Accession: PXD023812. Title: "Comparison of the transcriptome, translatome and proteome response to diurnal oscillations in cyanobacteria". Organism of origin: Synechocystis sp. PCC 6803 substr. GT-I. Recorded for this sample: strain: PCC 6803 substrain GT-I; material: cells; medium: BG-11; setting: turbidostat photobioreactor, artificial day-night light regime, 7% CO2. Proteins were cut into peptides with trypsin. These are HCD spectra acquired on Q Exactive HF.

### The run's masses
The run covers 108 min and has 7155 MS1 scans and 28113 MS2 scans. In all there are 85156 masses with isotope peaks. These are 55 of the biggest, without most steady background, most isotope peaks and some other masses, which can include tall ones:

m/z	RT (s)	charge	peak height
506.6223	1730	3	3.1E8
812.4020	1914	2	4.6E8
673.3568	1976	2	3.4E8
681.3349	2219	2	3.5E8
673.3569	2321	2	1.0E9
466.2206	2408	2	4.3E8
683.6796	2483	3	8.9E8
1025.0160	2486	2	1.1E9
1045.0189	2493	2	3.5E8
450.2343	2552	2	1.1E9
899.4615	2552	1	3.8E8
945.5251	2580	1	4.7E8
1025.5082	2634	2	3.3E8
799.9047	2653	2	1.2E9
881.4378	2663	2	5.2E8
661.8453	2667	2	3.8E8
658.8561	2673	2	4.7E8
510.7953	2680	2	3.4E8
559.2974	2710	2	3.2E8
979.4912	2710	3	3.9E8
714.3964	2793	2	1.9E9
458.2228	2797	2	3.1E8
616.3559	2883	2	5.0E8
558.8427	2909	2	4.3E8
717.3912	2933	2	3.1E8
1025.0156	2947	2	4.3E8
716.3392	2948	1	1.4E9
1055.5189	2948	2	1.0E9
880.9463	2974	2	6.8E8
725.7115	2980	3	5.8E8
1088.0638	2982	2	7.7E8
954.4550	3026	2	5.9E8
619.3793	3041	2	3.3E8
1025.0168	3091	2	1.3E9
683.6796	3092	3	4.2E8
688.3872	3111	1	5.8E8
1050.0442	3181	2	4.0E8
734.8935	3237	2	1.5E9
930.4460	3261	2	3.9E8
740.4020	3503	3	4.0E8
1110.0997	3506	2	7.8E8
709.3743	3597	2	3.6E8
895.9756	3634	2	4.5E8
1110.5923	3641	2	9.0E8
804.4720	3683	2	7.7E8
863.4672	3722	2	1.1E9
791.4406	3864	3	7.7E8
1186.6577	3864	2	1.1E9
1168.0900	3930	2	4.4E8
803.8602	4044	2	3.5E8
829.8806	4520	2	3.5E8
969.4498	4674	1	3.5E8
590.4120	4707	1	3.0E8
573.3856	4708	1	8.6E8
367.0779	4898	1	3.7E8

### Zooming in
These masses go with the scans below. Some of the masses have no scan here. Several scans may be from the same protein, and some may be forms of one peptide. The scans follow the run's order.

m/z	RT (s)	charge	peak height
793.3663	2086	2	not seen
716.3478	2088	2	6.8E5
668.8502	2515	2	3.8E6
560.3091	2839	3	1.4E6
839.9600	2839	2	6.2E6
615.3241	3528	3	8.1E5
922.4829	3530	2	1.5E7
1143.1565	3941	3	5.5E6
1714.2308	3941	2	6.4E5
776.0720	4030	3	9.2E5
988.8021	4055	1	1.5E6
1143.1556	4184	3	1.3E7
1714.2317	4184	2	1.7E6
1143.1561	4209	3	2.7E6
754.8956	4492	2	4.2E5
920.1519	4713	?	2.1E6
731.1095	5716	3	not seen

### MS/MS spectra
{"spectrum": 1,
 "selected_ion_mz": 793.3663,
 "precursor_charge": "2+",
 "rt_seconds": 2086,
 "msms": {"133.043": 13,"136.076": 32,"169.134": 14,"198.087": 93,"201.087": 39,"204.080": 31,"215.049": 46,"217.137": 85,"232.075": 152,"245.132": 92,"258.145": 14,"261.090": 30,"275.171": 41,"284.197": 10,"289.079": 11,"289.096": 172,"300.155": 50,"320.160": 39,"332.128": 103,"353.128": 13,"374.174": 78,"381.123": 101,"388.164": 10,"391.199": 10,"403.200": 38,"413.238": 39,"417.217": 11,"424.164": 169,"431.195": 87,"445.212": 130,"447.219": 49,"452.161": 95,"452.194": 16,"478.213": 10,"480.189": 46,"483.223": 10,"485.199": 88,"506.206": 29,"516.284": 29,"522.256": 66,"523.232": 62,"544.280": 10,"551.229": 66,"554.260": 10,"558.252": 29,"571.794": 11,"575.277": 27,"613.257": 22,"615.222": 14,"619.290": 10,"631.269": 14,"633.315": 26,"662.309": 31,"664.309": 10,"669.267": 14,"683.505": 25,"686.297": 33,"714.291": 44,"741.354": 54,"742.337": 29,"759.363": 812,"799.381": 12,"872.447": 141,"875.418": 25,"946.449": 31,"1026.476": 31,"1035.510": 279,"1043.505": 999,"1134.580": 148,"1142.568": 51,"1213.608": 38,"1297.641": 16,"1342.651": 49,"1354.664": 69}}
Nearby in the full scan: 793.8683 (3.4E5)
Fragment annotation: 275.171 is y2+ +QK | 447.219 is y4+ +GD | 575.277 is y5+ +Q | 662.309 is y6+ +S | 759.363 is y7+ +P | 872.447 is y8+ +I | 1035.510 is y9+ +Y | 1134.580 is y10+ +V | 1297.641 is y11+ +Y | 1354.664 is y12+ +G | 232.075 is b2+ +AC(+57.02) | 289.096 is b3+ +G | 452.161 is b4+ +Y | 551.229 is b5+ +V | 714.291 is b6+ +Y | 258.145 is y2-NH3+ | 558.252 is y5-NH3+ | 741.354 is y7-H2O+ | 742.337 is y7-NH3+ | 204.080 is a2+ | 424.164 is a4+ | 523.232 is a5+ | 686.297 is a6+ | 320.160 is internal GYV | 381.123 is internal C(+57.02)GY | 480.189 is internal C(+57.02)GYV | 483.223 is internal GYVY | 485.199 is internal PSQGD | 613.257 is internal PSQGDQ | 133.043 is Imm-C(cam) | 136.076 is Imm-Y
Peptide candidates: {"AC(+57.02)GYVYIPSQGDQK": 0.99}
Looks chimeric with: IMEAVPANQLC(+57.02)GQR/2 at m/z 793.89, with 245.132 is b2+ | 374.174 is b3+ | 445.212 is b4+ | 544.280 is b5+ | 633.315 is y5+ | 875.418 is y7+ | 946.449 is y8+ | 1043.505 is y9+ | 1142.568 is y10+ | 1213.608 is y11+ | 1342.651 is y12+

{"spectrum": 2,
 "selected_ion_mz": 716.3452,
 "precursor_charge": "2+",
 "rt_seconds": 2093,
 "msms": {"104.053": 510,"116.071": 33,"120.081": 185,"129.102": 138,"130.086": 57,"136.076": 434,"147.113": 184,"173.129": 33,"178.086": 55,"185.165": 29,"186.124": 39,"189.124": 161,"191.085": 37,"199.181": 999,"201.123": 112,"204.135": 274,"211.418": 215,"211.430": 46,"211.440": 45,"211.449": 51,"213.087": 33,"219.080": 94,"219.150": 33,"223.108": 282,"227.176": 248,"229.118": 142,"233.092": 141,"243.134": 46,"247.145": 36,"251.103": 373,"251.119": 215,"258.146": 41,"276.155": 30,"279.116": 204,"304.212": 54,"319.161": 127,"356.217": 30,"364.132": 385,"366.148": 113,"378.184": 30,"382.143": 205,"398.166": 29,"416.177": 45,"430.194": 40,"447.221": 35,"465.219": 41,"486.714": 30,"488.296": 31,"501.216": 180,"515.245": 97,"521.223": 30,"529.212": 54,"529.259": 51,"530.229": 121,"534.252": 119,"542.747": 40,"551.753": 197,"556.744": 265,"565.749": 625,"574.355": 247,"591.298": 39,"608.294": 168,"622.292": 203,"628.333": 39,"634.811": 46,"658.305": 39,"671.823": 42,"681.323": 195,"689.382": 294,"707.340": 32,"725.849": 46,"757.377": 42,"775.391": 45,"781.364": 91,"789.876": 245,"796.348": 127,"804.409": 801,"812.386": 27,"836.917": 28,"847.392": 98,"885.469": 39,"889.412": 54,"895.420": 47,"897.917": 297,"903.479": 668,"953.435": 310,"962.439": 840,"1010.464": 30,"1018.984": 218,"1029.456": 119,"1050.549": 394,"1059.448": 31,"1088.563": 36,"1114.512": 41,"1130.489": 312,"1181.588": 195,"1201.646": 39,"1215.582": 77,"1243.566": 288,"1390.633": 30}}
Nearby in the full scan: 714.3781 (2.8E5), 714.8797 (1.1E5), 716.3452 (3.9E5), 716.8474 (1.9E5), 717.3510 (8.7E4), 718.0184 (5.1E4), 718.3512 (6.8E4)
Fragment annotation: 147.113 is y1+ +K | 276.155 is y2+ +E | 574.355 is y5+ +GKI | 689.382 is y6+ +D | 804.409 is y7+ +N(+0.98) | 903.479 is y8+ +V | 1050.549 is y9+ +F | 1181.588 is y10+ +M | 591.298 is y10++ | 634.811 is y11++ +S | 251.103 is b2+ +YS | 382.143 is b3+ +M | 529.212 is b4+ +F | 129.102 is y1-H2O+ | 130.086 is y1-NH3+ | 258.146 is y2-H2O+ | 885.469 is y8-H2O+ | 233.092 is b2-H2O+ | 364.132 is b3-H2O+ | 223.108 is a2+ | 501.216 is a4+ | 707.340 is precursor-H2O++ | 366.148 is internal SMF | 378.184 is internal MFV | 416.177 is internal N(+0.98)DGK | 465.219 is internal SMFV | 104.053 is Imm-M | 120.081 is Imm-F | 136.076 is Imm-Y
Peptide candidates: {"YSMFVN(+0.98)DGKIEK": 0.99}

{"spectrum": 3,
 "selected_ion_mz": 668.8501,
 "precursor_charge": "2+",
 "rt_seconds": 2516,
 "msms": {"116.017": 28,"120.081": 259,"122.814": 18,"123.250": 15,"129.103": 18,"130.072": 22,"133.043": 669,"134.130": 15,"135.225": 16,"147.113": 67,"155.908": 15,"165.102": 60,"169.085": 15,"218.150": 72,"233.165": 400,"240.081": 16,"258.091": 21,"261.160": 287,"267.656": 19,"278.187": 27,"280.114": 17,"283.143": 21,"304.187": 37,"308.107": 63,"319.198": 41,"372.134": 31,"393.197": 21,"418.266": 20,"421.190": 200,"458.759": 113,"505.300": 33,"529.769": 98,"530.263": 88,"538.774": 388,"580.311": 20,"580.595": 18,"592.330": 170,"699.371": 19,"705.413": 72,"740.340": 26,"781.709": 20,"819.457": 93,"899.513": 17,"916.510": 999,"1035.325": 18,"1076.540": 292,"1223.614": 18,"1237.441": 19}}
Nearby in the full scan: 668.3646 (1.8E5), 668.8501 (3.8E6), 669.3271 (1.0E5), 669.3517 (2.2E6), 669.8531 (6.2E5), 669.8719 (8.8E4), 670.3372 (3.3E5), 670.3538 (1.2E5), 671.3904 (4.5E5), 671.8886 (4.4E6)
Fragment annotation: 147.113 is y1+ +K | 218.150 is y2+ +A | 319.198 is y3+ +T | 418.266 is y4+ +V | 505.300 is y5+ +S | 592.330 is y6+ +S | 705.413 is y7+ +L | 819.457 is y8+ +N | 916.510 is y9+ +P | 458.759 is y9++ | 1076.540 is y10+ +C(+57.02) | 538.774 is y10++ | 1223.614 is y11+ +F | 261.160 is b2+ +LF | 421.190 is b3+ +C(+57.02) | 129.103 is y1-H2O+ | 529.769 is y10-H2O++ | 530.263 is y10-NH3++ | 233.165 is a2+ | 393.197 is a3+ | 258.091 is internal C(+57.02)P | 280.114 is internal FC(+57.02)-CO | 308.107 is internal FC(+57.02) | 372.134 is internal C(+57.02)PN | 120.081 is Imm-F | 133.043 is Imm-C(cam)
Peptide candidates: {"LFC(+57.02)PNLSSVTAK": 0.99}

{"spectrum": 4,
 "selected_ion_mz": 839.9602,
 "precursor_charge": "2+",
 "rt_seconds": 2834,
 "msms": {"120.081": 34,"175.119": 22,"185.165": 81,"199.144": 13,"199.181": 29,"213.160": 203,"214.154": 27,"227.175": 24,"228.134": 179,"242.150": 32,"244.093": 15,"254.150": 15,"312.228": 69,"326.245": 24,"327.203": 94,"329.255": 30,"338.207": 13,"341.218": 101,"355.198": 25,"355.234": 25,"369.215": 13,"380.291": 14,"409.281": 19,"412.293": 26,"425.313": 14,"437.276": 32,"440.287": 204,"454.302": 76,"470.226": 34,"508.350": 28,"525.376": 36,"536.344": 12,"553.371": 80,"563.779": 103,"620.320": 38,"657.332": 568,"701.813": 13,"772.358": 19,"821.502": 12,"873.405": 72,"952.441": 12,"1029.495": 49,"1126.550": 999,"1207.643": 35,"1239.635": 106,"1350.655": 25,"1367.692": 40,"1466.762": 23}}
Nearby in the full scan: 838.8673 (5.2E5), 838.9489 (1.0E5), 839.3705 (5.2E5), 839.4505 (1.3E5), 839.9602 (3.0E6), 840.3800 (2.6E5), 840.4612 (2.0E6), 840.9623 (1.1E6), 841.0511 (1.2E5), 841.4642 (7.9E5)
Fragment annotation: 175.119 is y1+ +R | 657.332 is y6+ | 772.358 is y7+ +D | 873.405 is y8+ +T | 1029.495 is y10+ +GV | 1126.550 is y11+ +P | 563.779 is y11++ | 1239.635 is y12+ +L | 620.320 is y12++ | 1367.692 is y13+ +Q | 1466.762 is y14+ +V | 213.160 is b2+ +IV | 312.228 is b3+ +V | 440.287 is b4+ +Q | 553.371 is b5+ +L | 1350.655 is y13-NH3+ | 536.344 is b5-NH3+ | 185.165 is a2+ | 412.293 is a4+ | 525.376 is a5+ | 199.144 is internal VV | 214.154 is internal QL-CO | 228.134 is internal VQ | 242.150 is internal QL | 254.150 is internal PGV | 327.203 is internal VVQ | 341.218 is internal VQL | 355.198 is internal PGVT | 470.226 is internal PGVTD
Peptide candidates: {"IVVQLPGVTDPGQAER": 0.99}

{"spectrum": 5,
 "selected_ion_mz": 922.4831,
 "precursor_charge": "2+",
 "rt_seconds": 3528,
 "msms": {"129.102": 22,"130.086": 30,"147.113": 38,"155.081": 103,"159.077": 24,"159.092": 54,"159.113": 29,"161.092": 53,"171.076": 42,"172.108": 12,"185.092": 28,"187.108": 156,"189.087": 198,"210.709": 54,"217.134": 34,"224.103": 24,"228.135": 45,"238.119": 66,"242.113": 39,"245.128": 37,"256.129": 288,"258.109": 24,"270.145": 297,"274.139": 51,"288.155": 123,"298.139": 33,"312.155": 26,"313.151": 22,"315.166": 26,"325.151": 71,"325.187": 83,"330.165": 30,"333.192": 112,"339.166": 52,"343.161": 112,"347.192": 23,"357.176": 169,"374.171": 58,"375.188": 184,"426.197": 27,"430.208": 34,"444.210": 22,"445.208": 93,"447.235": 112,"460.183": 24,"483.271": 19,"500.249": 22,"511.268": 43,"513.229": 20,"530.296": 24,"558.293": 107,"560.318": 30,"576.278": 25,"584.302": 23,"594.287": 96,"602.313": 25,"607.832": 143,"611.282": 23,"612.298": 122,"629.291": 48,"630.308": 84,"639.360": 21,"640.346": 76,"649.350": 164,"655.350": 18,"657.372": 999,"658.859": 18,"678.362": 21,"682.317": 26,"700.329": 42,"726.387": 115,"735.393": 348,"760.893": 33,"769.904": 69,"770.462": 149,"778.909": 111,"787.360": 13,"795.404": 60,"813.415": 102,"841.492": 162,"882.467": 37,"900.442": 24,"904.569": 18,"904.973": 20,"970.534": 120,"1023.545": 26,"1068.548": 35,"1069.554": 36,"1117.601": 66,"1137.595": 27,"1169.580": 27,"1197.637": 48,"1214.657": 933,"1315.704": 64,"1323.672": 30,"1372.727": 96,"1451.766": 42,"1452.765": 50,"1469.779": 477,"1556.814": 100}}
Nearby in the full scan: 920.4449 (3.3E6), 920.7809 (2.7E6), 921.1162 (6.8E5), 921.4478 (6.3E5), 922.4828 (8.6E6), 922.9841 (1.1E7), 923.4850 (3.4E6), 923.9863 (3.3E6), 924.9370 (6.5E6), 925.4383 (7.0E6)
Fragment annotation: 147.113 is y1+ +K | 333.192 is y2+ +W | 447.235 is y3+ +N | 560.318 is y4+ +L | 657.372 is y5+ +P | 770.462 is y6+ +L | 841.492 is y7+ +A | 970.534 is y8+ +E | 1117.601 is y9+ +F | 1214.657 is y10+ +P | 607.832 is y10++ | 1315.704 is y11+ +T | 1372.727 is y12+ +G | 1469.779 is y13+ +P | 735.393 is y13++ | 1556.814 is y14+ +S | 778.909 is y14++ | 189.087 is b2+ +TS | 288.155 is b3+ +V | 375.188 is b4+ +S | 630.308 is b7+ +PGT | 129.102 is y1-H2O+ | 130.086 is y1-NH3+ | 430.208 is y3-NH3+ | 640.346 is y5-NH3+ | 1197.637 is y10-NH3+ | 649.350 is y11-H2O++ | 1451.766 is y13-H2O+ | 1452.765 is y13-NH3+ | 726.387 is y13-H2O++ | 769.904 is y14-H2O++ | 171.076 is b2-H2O+ | 270.145 is b3-H2O+ | 357.176 is b4-H2O+ | 612.298 is b7-H2O+ | 1169.580 is b12-H2O+ | 161.092 is a2+ | 347.192 is a4+ | 602.313 is a7+ | 155.081 is internal PG | 159.077 is internal GT | 159.113 is internal SV-CO | 185.092 is internal SP | 187.108 is internal SV | 217.134 is internal PF-CO | 224.103 is internal SPG-H2O | 228.135 is internal LN | 238.119 is internal PGT-H2O | 242.113 is internal SPG | 245.128 is internal PF | 256.129 is internal PGT | 274.139 is internal SVS | 325.187 is internal PLN | 343.161 is internal SPGT | 374.171 is internal PFE | 445.208 is internal PFEA | 500.249 is internal PGTPF | 511.268 is internal PLNW | 558.293 is internal PFEAL | 629.291 is internal PGTPFE | 655.350 is internal PFEALP | 159.092 is Imm-W
Peptide candidates: {"TSVSPGTPFEALPLNWK": 0.99}

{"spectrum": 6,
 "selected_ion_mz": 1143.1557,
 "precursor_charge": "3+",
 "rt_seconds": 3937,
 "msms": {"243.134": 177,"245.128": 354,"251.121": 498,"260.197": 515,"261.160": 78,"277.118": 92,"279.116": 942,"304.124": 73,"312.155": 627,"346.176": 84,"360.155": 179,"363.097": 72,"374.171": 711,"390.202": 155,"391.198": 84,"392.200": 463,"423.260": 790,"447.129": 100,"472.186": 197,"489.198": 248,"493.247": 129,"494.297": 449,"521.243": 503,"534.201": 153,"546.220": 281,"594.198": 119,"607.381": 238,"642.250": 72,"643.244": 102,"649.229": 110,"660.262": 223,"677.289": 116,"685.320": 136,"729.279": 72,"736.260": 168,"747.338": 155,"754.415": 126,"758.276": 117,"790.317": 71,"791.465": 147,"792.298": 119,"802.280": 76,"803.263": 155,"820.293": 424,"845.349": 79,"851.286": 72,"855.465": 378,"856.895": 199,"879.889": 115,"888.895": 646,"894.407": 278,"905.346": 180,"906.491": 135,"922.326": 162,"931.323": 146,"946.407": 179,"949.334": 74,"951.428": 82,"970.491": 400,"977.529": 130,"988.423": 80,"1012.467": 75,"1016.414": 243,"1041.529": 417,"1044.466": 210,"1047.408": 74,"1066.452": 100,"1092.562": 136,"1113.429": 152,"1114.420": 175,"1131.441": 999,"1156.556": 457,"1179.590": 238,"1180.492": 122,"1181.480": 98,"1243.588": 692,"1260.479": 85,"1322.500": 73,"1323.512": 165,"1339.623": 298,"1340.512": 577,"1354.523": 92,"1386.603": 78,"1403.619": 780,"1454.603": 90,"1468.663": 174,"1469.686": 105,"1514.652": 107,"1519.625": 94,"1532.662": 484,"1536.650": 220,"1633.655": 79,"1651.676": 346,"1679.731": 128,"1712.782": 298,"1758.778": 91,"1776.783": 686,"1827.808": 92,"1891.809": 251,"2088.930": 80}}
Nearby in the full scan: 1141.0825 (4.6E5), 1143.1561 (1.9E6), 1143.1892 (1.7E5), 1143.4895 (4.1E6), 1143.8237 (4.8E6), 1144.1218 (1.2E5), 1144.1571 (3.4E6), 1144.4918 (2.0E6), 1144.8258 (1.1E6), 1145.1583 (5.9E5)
Fragment annotation: 260.197 is y2+ +LK | 423.260 is y3+ +Y | 494.297 is y4+ +A | 607.381 is y5+ +L | 754.415 is y6+ +M(+15.99) | 855.465 is y7+ +T | 970.491 is y8+ +D | 1041.529 is y9+ +A | 1156.556 is y10+ +D | 1243.588 is y11+ +S | 1403.619 is y12+ +C(+57.02) | 1532.662 is y13+ +E | 1679.731 is y14+ +F | 1776.783 is y15+ +P | 888.895 is y15++ | 1891.809 is y16+ +D | 946.407 is y16++ | 1044.466 is y18++ +PV | 279.116 is b2+ +MF | 392.200 is b3+ +I | 521.243 is b4+ +E | 747.338 is b6+ +PE | 894.407 is b7+ +F | 951.428 is b8+ +G | 1066.452 is b9+ +D | 1180.492 is b10+ +N | 1536.650 is b13+ +C(+57.02)PV | 1651.676 is b14+ +D | 791.465 is y7-CH4SO+ | 906.491 is y8-CH4SO+ | 977.529 is y9-CH4SO+ | 1092.562 is y10-CH4SO+ | 1179.590 is y11-CH4SO+ | 1339.623 is y12-CH4SO+ | 1386.603 is y12-NH3+ | 1468.663 is y13-CH4SO+ | 1514.652 is y13-H2O+ | 1712.782 is y15-CH4SO+ | 1758.778 is y15-H2O+ | 856.895 is y15-CH4SO++ | 879.889 is y15-H2O++ | 1827.808 is y16-CH4SO+ | 1012.467 is y18-CH4SO++ | 1323.512 is b11-NH3+ | 1519.625 is b13-NH3+ | 1633.655 is b14-H2O+ | 251.121 is a2+ | 493.247 is a4+ | 243.134 is internal IE | 245.128 is internal PF | 261.160 is internal FI | 277.118 is internal EF | 312.155 is internal PVD | 360.155 is internal DPF | 363.097 is internal C(+57.02)SD | 374.171 is internal PEF | 390.202 is internal FIE | 447.129 is internal GDNC(+57.02) | 472.186 is internal C(+57.02)PVD | 489.198 is internal DPFE | 534.201 is internal PFEC(+57.02) | 546.220 is internal PEFGD | 660.262 is internal PEFGDN | 685.320 is internal PVDPFE | 736.260 is internal PFEC(+57.02)SD
Peptide candidates: {"MFIEPEFGDNC(+57.02)PVDPFEC(+57.02)SDADTM(+15.99)LAYLK": 0.99}

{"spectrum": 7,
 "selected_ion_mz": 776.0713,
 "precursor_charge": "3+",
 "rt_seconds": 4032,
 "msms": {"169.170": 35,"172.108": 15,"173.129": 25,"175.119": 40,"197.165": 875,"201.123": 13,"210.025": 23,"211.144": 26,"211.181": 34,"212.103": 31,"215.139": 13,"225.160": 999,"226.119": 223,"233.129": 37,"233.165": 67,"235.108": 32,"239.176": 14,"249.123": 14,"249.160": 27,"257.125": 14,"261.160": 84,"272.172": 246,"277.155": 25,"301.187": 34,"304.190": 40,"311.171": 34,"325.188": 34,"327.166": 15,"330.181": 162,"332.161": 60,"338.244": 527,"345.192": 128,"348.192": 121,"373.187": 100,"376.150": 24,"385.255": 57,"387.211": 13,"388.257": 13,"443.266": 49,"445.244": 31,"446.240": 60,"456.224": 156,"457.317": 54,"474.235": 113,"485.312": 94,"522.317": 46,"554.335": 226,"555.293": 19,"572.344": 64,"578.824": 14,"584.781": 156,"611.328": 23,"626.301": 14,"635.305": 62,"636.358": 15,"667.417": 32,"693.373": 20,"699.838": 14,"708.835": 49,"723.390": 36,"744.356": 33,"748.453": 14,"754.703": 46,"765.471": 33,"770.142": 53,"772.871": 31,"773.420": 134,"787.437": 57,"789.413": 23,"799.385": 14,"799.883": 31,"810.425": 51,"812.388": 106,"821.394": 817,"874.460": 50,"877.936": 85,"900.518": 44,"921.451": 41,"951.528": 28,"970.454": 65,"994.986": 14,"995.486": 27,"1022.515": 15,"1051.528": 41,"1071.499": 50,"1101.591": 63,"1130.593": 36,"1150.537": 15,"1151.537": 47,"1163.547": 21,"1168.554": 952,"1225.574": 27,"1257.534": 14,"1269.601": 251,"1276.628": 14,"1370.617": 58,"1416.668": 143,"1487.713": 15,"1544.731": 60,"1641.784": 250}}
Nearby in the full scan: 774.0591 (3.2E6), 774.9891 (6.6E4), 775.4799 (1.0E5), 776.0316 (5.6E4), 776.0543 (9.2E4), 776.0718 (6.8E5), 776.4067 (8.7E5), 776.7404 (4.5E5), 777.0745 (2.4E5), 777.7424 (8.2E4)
Fragment annotation: 175.119 is y1+ +R | 272.172 is y2+ +P | 385.255 is y3+ +L | 522.317 is y4+ +H | 636.358 is y5+ +N | 723.390 is y6+ +S | 810.425 is y7+ +S | 970.454 is y8+ +C(+57.02) | 1071.499 is y9+ +T | 1168.554 is y10+ +P | 584.781 is y10++ | 1269.601 is y11+ +T | 635.305 is y11++ | 1416.668 is y12+ +F | 708.835 is y12++ | 1487.713 is y13+ +A | 744.356 is y13++ | 1544.731 is y14+ +G | 772.871 is y14++ | 1641.784 is y15+ +P | 821.394 is y15++ | 877.936 is y16++ +L | 921.451 is y17++ +S | 994.986 is y18++ +F | 1051.528 is y19++ +L | 225.160 is b2+ +(+26.02)-VV | 338.244 is b3+ +L | 485.312 is b4+ +F | 572.344 is b5+ +S | 1150.537 is y10-H2O+ | 1151.537 is y10-NH3+ | 626.301 is y11-H2O++ | 699.838 is y12-H2O++ | 812.388 is y15-H2O++ | 554.335 is b5-H2O+ | 667.417 is b6-H2O+ | 197.165 is a2+ | 457.317 is a4+ | 173.129 is internal SL-CO | 201.123 is internal SL | 211.144 is internal LP | 226.119 is internal PGA | 233.165 is internal LF-CO | 235.108 is internal FS | 249.123 is internal FT | 261.160 is internal LF | 330.181 is internal LFS-H2O | 348.192 is internal LFS | 373.187 is internal PGAF | 445.244 is internal FSLP | 474.235 is internal PGAFT | 995.486 is y18++ M+1
Peptide candidates: {"(+26.02)-VVLFSLPGAFTPTC(+57.02)SSNHLPR": 0.85, "anything else": 0.15}

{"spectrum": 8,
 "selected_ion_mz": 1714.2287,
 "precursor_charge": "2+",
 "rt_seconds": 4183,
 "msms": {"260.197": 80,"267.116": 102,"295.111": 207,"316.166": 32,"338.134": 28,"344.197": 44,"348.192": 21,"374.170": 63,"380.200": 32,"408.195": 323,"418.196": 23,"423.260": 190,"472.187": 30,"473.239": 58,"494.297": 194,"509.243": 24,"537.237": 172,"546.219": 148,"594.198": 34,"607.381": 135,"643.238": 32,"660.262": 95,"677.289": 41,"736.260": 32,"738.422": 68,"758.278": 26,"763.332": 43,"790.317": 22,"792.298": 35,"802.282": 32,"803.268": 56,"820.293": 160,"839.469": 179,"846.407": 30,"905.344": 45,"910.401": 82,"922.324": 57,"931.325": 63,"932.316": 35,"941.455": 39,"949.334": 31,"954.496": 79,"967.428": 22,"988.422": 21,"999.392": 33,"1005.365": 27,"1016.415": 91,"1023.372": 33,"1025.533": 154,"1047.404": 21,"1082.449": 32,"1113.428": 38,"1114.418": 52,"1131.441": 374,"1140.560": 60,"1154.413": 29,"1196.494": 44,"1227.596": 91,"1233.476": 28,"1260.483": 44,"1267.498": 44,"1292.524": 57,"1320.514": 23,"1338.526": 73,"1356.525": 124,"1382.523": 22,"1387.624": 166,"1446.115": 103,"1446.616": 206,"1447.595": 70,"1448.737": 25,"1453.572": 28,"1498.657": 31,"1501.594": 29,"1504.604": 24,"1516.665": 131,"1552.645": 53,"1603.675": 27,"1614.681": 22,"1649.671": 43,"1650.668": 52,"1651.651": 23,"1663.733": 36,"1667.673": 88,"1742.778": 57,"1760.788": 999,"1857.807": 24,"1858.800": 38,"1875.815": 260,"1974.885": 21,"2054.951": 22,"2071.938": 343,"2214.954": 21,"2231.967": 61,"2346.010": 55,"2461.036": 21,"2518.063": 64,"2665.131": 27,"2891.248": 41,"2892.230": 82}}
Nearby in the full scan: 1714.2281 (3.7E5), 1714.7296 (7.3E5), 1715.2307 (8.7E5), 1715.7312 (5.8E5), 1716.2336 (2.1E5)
The same neutral mass as scan 6, in a different charge state, but 4 min later. A modification may sit on another residue here, which would move the fragments between the two sites. The peaks in common include that scan's y2+, y3+, y4+ and y5+.
Fragment annotation: 260.197 is y2+ +LK | 423.260 is y3+ +Y | 494.297 is y4+ +A | 607.381 is y5+ +L | 738.422 is y6+ +M | 839.469 is y7+ +T | 954.496 is y8+ +D | 1025.533 is y9+ +A | 1140.560 is y10+ +D | 1227.596 is y11+ +S | 1387.624 is y12+ +C(+57.02) | 1516.665 is y13+ +E | 1663.733 is y14+ +F | 1760.788 is y15+ +P | 1875.815 is y16+ +D | 1974.885 is y17+ +V | 2071.938 is y18+ +P | 2231.967 is y19+ +C(+57.02) | 2346.010 is y20+ +N | 2461.036 is y21+ +D | 2518.063 is y22+ +G | 2665.131 is y23+ +F | 1446.115 is y25++ +PE | 295.111 is b2+ +M(+15.99)F | 408.195 is b3+ +I | 537.237 is b4+ +E | 763.332 is b6+ +PE | 910.401 is b7+ +F | 967.428 is b8+ +G | 1082.449 is b9+ +D | 1196.494 is b10+ +N | 1356.525 is b11+ +C(+57.02) | 1453.572 is b12+ +P | 1552.645 is b13+ +V | 1667.673 is b14+ +D | 1498.657 is y13-H2O+ | 1742.778 is y15-H2O+ | 1857.807 is y16-H2O+ | 1858.800 is y16-NH3+ | 2214.954 is y19-NH3+ | 344.197 is b3-CH4SO+ | 473.239 is b4-CH4SO+ | 846.407 is b7-CH4SO+ | 1292.524 is b11-CH4SO+ | 1603.675 is b14-CH4SO+ | 1649.671 is b14-H2O+ | 267.116 is a2+ | 380.200 is a3+ | 509.243 is a4+ | 316.166 is internal MLA | 348.192 is internal LAY | 374.170 is internal PEF | 472.187 is internal C(+57.02)PVD | 546.219 is internal PEFGD | 660.262 is internal PEFGDN | 736.260 is internal PFEC(+57.02)SD | 1446.616 is y25++ M+1 | 1650.668 is b14-H2O+ M+1
Peptide candidates: {"M(+15.99)FIEPEFGDNC(+57.02)PVDPFEC(+57.02)SDADTMLAYLK": 0.99}

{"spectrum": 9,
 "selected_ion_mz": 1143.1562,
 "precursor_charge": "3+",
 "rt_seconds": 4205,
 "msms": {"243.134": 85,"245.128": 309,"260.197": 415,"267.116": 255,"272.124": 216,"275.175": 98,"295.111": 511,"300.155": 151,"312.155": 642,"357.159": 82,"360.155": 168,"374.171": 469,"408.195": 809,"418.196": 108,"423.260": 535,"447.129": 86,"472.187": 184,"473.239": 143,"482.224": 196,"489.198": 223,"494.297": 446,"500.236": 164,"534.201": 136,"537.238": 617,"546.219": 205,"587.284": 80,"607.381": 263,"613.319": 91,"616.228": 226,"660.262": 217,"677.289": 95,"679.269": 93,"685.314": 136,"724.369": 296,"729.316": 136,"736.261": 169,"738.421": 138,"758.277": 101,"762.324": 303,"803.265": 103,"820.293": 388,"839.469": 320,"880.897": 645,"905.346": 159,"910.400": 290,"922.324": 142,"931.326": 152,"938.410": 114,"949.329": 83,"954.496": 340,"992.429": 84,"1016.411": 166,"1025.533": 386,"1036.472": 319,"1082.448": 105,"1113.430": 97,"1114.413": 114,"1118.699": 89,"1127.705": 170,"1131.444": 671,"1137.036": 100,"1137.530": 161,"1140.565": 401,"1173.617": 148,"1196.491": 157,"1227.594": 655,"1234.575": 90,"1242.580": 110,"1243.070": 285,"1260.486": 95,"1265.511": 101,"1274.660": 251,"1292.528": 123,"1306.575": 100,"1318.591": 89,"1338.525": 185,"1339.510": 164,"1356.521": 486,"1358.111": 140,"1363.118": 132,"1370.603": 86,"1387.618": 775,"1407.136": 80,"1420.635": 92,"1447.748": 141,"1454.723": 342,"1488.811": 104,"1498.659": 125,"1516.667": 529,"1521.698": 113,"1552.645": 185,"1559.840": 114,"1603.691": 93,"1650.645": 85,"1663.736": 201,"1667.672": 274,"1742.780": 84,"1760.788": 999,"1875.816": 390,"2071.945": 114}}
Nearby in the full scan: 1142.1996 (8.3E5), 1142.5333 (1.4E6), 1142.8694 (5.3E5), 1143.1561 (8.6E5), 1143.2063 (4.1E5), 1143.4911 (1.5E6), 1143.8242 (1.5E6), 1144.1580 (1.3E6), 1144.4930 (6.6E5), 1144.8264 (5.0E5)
The same precursor as scan 6, but 4 min later. A modification may sit on another residue here, which would move the fragments between the two sites. Shared peaks include that scan's y2+, y3+, y4+ and y5+.
Fragment annotation: 260.197 is y2+ +LK | 423.260 is y3+ +Y | 494.297 is y4+ +A | 607.381 is y5+ +L | 738.421 is y6+ +M | 839.469 is y7+ +T | 954.496 is y8+ +D | 1025.533 is y9+ +A | 1140.565 is y10+ +D | 1227.594 is y11+ +S | 1387.618 is y12+ +C(+57.02) | 1516.667 is y13+ +E | 1663.736 is y14+ +F | 1760.788 is y15+ +P | 880.897 is y15++ | 1875.816 is y16+ +D | 938.410 is y16++ | 2071.945 is y18+ +PV | 1036.472 is y18++ | 295.111 is b2+ +M(+15.99)F | 408.195 is b3+ +I | 537.238 is b4+ +E | 910.400 is b7+ +PEF | 1082.448 is b9+ +GD | 1196.491 is b10+ +N | 1356.521 is b11+ +C(+57.02) | 1552.645 is b13+ +PV | 1667.672 is b14+ +D | 1370.603 is y12-NH3+ | 685.314 is y12-H2O++ | 1498.659 is y13-H2O+ | 1742.780 is y15-H2O+ | 473.239 is b4-CH4SO+ | 1292.528 is b11-CH4SO+ | 1338.525 is b11-H2O+ | 1650.645 is b14-NH3+ | 267.116 is a2+ | 243.134 is internal IE | 245.128 is internal PF | 312.155 is internal PVD | 357.159 is internal C(+57.02)PV | 360.155 is internal DPF | 374.171 is internal PEF | 447.129 is internal GDNC(+57.02) | 472.187 is internal C(+57.02)PVD | 489.198 is internal DPFE | 534.201 is internal PFEC(+57.02) | 546.219 is internal PEFGD | 660.262 is internal PEFGDN | 736.261 is internal PFEC(+57.02)SD
Peptide candidates: {"M(+15.99)FIEPEFGDNC(+57.02)PVDPFEC(+57.02)SDADTMLAYLK": 0.99}

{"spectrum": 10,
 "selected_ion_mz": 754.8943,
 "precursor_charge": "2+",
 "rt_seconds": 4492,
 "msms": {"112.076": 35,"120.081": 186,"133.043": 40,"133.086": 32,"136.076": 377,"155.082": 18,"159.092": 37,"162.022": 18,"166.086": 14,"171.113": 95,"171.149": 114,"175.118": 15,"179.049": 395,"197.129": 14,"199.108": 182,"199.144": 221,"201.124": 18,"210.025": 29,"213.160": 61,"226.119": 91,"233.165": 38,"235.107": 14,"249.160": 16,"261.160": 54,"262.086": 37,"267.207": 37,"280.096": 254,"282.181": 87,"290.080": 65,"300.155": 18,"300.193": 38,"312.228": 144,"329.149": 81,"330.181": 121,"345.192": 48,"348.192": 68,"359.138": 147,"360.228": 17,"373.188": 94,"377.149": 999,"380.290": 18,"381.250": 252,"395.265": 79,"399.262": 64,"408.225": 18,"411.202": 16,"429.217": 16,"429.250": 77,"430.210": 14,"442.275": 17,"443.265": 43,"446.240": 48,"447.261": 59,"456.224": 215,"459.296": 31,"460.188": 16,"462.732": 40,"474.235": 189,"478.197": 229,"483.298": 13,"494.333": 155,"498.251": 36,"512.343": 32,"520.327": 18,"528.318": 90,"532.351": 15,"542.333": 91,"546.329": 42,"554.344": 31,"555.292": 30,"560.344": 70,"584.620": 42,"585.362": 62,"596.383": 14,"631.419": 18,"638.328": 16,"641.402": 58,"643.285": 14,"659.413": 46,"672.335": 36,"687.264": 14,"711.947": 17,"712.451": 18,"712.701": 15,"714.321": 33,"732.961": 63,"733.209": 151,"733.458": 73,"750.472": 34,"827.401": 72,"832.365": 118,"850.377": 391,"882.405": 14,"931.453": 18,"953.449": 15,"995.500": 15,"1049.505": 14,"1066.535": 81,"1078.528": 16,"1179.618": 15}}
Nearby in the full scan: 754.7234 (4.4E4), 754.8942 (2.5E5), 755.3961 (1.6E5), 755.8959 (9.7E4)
Fragment annotation: 179.049 is y1+ +C(+57.02) | 280.096 is y2+ +T | 377.149 is y3+ +P | 478.197 is y4+ +T | 850.377 is y8+ | 199.144 is b2+ +VV | 312.228 is b3+ +L | 459.296 is b4+ +F | 546.329 is b5+ +S | 659.413 is b6+ +L | 262.086 is y2-H2O+ | 359.138 is y3-H2O+ | 460.188 is y4-H2O+ | 832.365 is y8-H2O+ | 528.318 is b5-H2O+ | 641.402 is b6-H2O+ | 171.149 is a2+ | 631.419 is a6+ | 155.082 is internal PG | 171.113 is internal TP-CO | 199.108 is internal TP | 201.124 is internal SL | 213.160 is internal VL | 226.119 is internal PGA | 233.165 is internal LF-CO | 235.107 is internal FS | 261.160 is internal LF | 300.155 is internal TPT | 330.181 is internal LFS-H2O | 348.192 is internal LFS | 360.228 is internal VLF | 373.188 is internal PGAF | 447.261 is internal VLFS | 474.235 is internal PGAFT | 120.081 is Imm-F | 133.043 is Imm-C(cam)
Peptide candidates: {"VVLFSLPGAFTPTC(+57.02)": 0.99}

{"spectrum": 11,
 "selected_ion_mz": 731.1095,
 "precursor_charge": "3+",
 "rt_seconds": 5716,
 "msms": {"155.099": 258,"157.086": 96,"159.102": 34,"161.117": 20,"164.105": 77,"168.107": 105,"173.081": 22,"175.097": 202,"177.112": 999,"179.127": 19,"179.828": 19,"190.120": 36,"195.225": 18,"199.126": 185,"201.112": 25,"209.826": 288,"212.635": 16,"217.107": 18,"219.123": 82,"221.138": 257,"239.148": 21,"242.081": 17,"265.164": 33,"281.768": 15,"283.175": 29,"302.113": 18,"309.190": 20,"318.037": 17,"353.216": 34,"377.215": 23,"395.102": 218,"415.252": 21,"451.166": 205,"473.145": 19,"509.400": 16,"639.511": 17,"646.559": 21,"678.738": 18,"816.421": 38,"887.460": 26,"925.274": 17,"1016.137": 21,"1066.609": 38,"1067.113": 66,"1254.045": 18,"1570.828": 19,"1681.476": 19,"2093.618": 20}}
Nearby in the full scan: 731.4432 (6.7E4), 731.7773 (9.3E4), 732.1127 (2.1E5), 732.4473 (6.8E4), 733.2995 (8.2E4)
Fragment annotation: nothing assigned
Peptide candidates: not identified

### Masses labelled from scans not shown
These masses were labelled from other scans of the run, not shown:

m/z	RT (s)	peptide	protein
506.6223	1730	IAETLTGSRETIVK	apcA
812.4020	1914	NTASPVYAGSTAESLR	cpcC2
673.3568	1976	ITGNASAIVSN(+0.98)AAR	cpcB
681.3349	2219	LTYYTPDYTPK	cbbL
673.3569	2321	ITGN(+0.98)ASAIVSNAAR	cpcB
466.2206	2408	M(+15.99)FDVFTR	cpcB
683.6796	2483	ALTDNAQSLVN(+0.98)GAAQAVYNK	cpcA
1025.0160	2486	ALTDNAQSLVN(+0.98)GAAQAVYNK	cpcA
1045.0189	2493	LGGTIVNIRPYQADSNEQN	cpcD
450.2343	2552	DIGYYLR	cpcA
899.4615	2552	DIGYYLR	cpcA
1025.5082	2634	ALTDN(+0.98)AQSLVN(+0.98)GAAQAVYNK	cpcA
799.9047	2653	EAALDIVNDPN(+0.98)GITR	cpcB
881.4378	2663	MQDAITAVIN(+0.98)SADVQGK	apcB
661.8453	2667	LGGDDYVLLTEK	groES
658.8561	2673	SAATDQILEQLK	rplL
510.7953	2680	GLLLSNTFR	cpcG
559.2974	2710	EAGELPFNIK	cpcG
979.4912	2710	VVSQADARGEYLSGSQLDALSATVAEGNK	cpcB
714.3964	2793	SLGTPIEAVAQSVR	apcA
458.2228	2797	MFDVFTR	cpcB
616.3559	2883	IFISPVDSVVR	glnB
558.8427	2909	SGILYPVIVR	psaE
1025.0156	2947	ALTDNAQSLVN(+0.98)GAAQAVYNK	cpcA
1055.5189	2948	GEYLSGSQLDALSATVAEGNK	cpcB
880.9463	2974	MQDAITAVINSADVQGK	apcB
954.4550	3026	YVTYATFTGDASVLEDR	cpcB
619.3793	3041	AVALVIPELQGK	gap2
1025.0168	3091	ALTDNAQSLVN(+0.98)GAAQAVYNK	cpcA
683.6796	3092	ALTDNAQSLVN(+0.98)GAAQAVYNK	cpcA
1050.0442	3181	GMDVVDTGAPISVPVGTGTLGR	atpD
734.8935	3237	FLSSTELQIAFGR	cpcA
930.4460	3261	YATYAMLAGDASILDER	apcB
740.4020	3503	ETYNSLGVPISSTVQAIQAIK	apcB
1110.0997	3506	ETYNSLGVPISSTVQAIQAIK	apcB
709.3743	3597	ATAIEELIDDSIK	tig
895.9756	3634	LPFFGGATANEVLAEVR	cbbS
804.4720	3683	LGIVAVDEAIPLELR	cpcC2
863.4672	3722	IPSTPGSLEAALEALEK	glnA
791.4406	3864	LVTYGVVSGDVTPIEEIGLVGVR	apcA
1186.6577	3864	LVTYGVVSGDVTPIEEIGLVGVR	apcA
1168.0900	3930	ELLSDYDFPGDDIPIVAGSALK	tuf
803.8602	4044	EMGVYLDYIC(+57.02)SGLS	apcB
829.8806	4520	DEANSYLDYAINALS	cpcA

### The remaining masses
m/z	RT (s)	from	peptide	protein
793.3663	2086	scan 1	AC(+57.02)GYVYIPSQGDQK	rub
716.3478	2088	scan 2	YSMFVN(+0.98)DGKIEK	sll1621
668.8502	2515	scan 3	LFC(+57.02)PNLSSVTAK	secD
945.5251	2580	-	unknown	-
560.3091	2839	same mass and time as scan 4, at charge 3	IVVQLPGVTDPGQAER	secD
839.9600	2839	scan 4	IVVQLPGVTDPGQAER	secD
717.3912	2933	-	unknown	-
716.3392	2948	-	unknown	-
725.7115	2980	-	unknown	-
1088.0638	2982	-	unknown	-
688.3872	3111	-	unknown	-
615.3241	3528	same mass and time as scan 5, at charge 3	TSVSPGTPFEALPLNWK	rub
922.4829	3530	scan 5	TSVSPGTPFEALPLNWK	rub
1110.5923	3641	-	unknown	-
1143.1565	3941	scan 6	MFIEPEFGDNC(+57.02)PVDPFEC(+57.02)SDADTM(+15.99)LAYLK	sll1621
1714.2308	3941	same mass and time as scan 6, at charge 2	MFIEPEFGDNC(+57.02)PVDPFEC(+57.02)SDADTM(+15.99)LAYLK	sll1621
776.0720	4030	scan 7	(+26.02)-VVLFSLPGAFTPTC(+57.02)SSNHLPR	sll1621
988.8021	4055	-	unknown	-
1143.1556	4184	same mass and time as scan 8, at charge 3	M(+15.99)FIEPEFGDNC(+57.02)PVDPFEC(+57.02)SDADTMLAYLK	sll1621
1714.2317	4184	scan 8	M(+15.99)FIEPEFGDNC(+57.02)PVDPFEC(+57.02)SDADTMLAYLK	sll1621
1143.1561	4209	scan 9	M(+15.99)FIEPEFGDNC(+57.02)PVDPFEC(+57.02)SDADTMLAYLK	sll1621
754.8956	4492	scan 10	VVLFSLPGAFTPTC(+57.02)	sll1621
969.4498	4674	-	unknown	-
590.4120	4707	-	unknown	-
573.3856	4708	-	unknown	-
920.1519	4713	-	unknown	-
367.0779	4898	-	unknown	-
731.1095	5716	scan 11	unknown	-

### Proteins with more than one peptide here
- Scans 1 and 5: 2 peptides of Rubredoxin (rub, P73068). These scans cover residues 22-52 of its 115 residues.
- Scans 2, 6, 7, 8, 9 and 10: 4 peptides of Peroxiredoxin sll1621 (sll1621, P73728). These scans cover residues 42-62 and 133-173 of its 189 residues.
- Scans 3 and 4: 2 peptides of Protein translocase subunit SecD (secD, Q55610). These scans cover residues 86-101 and 460-471 of its 472 residues.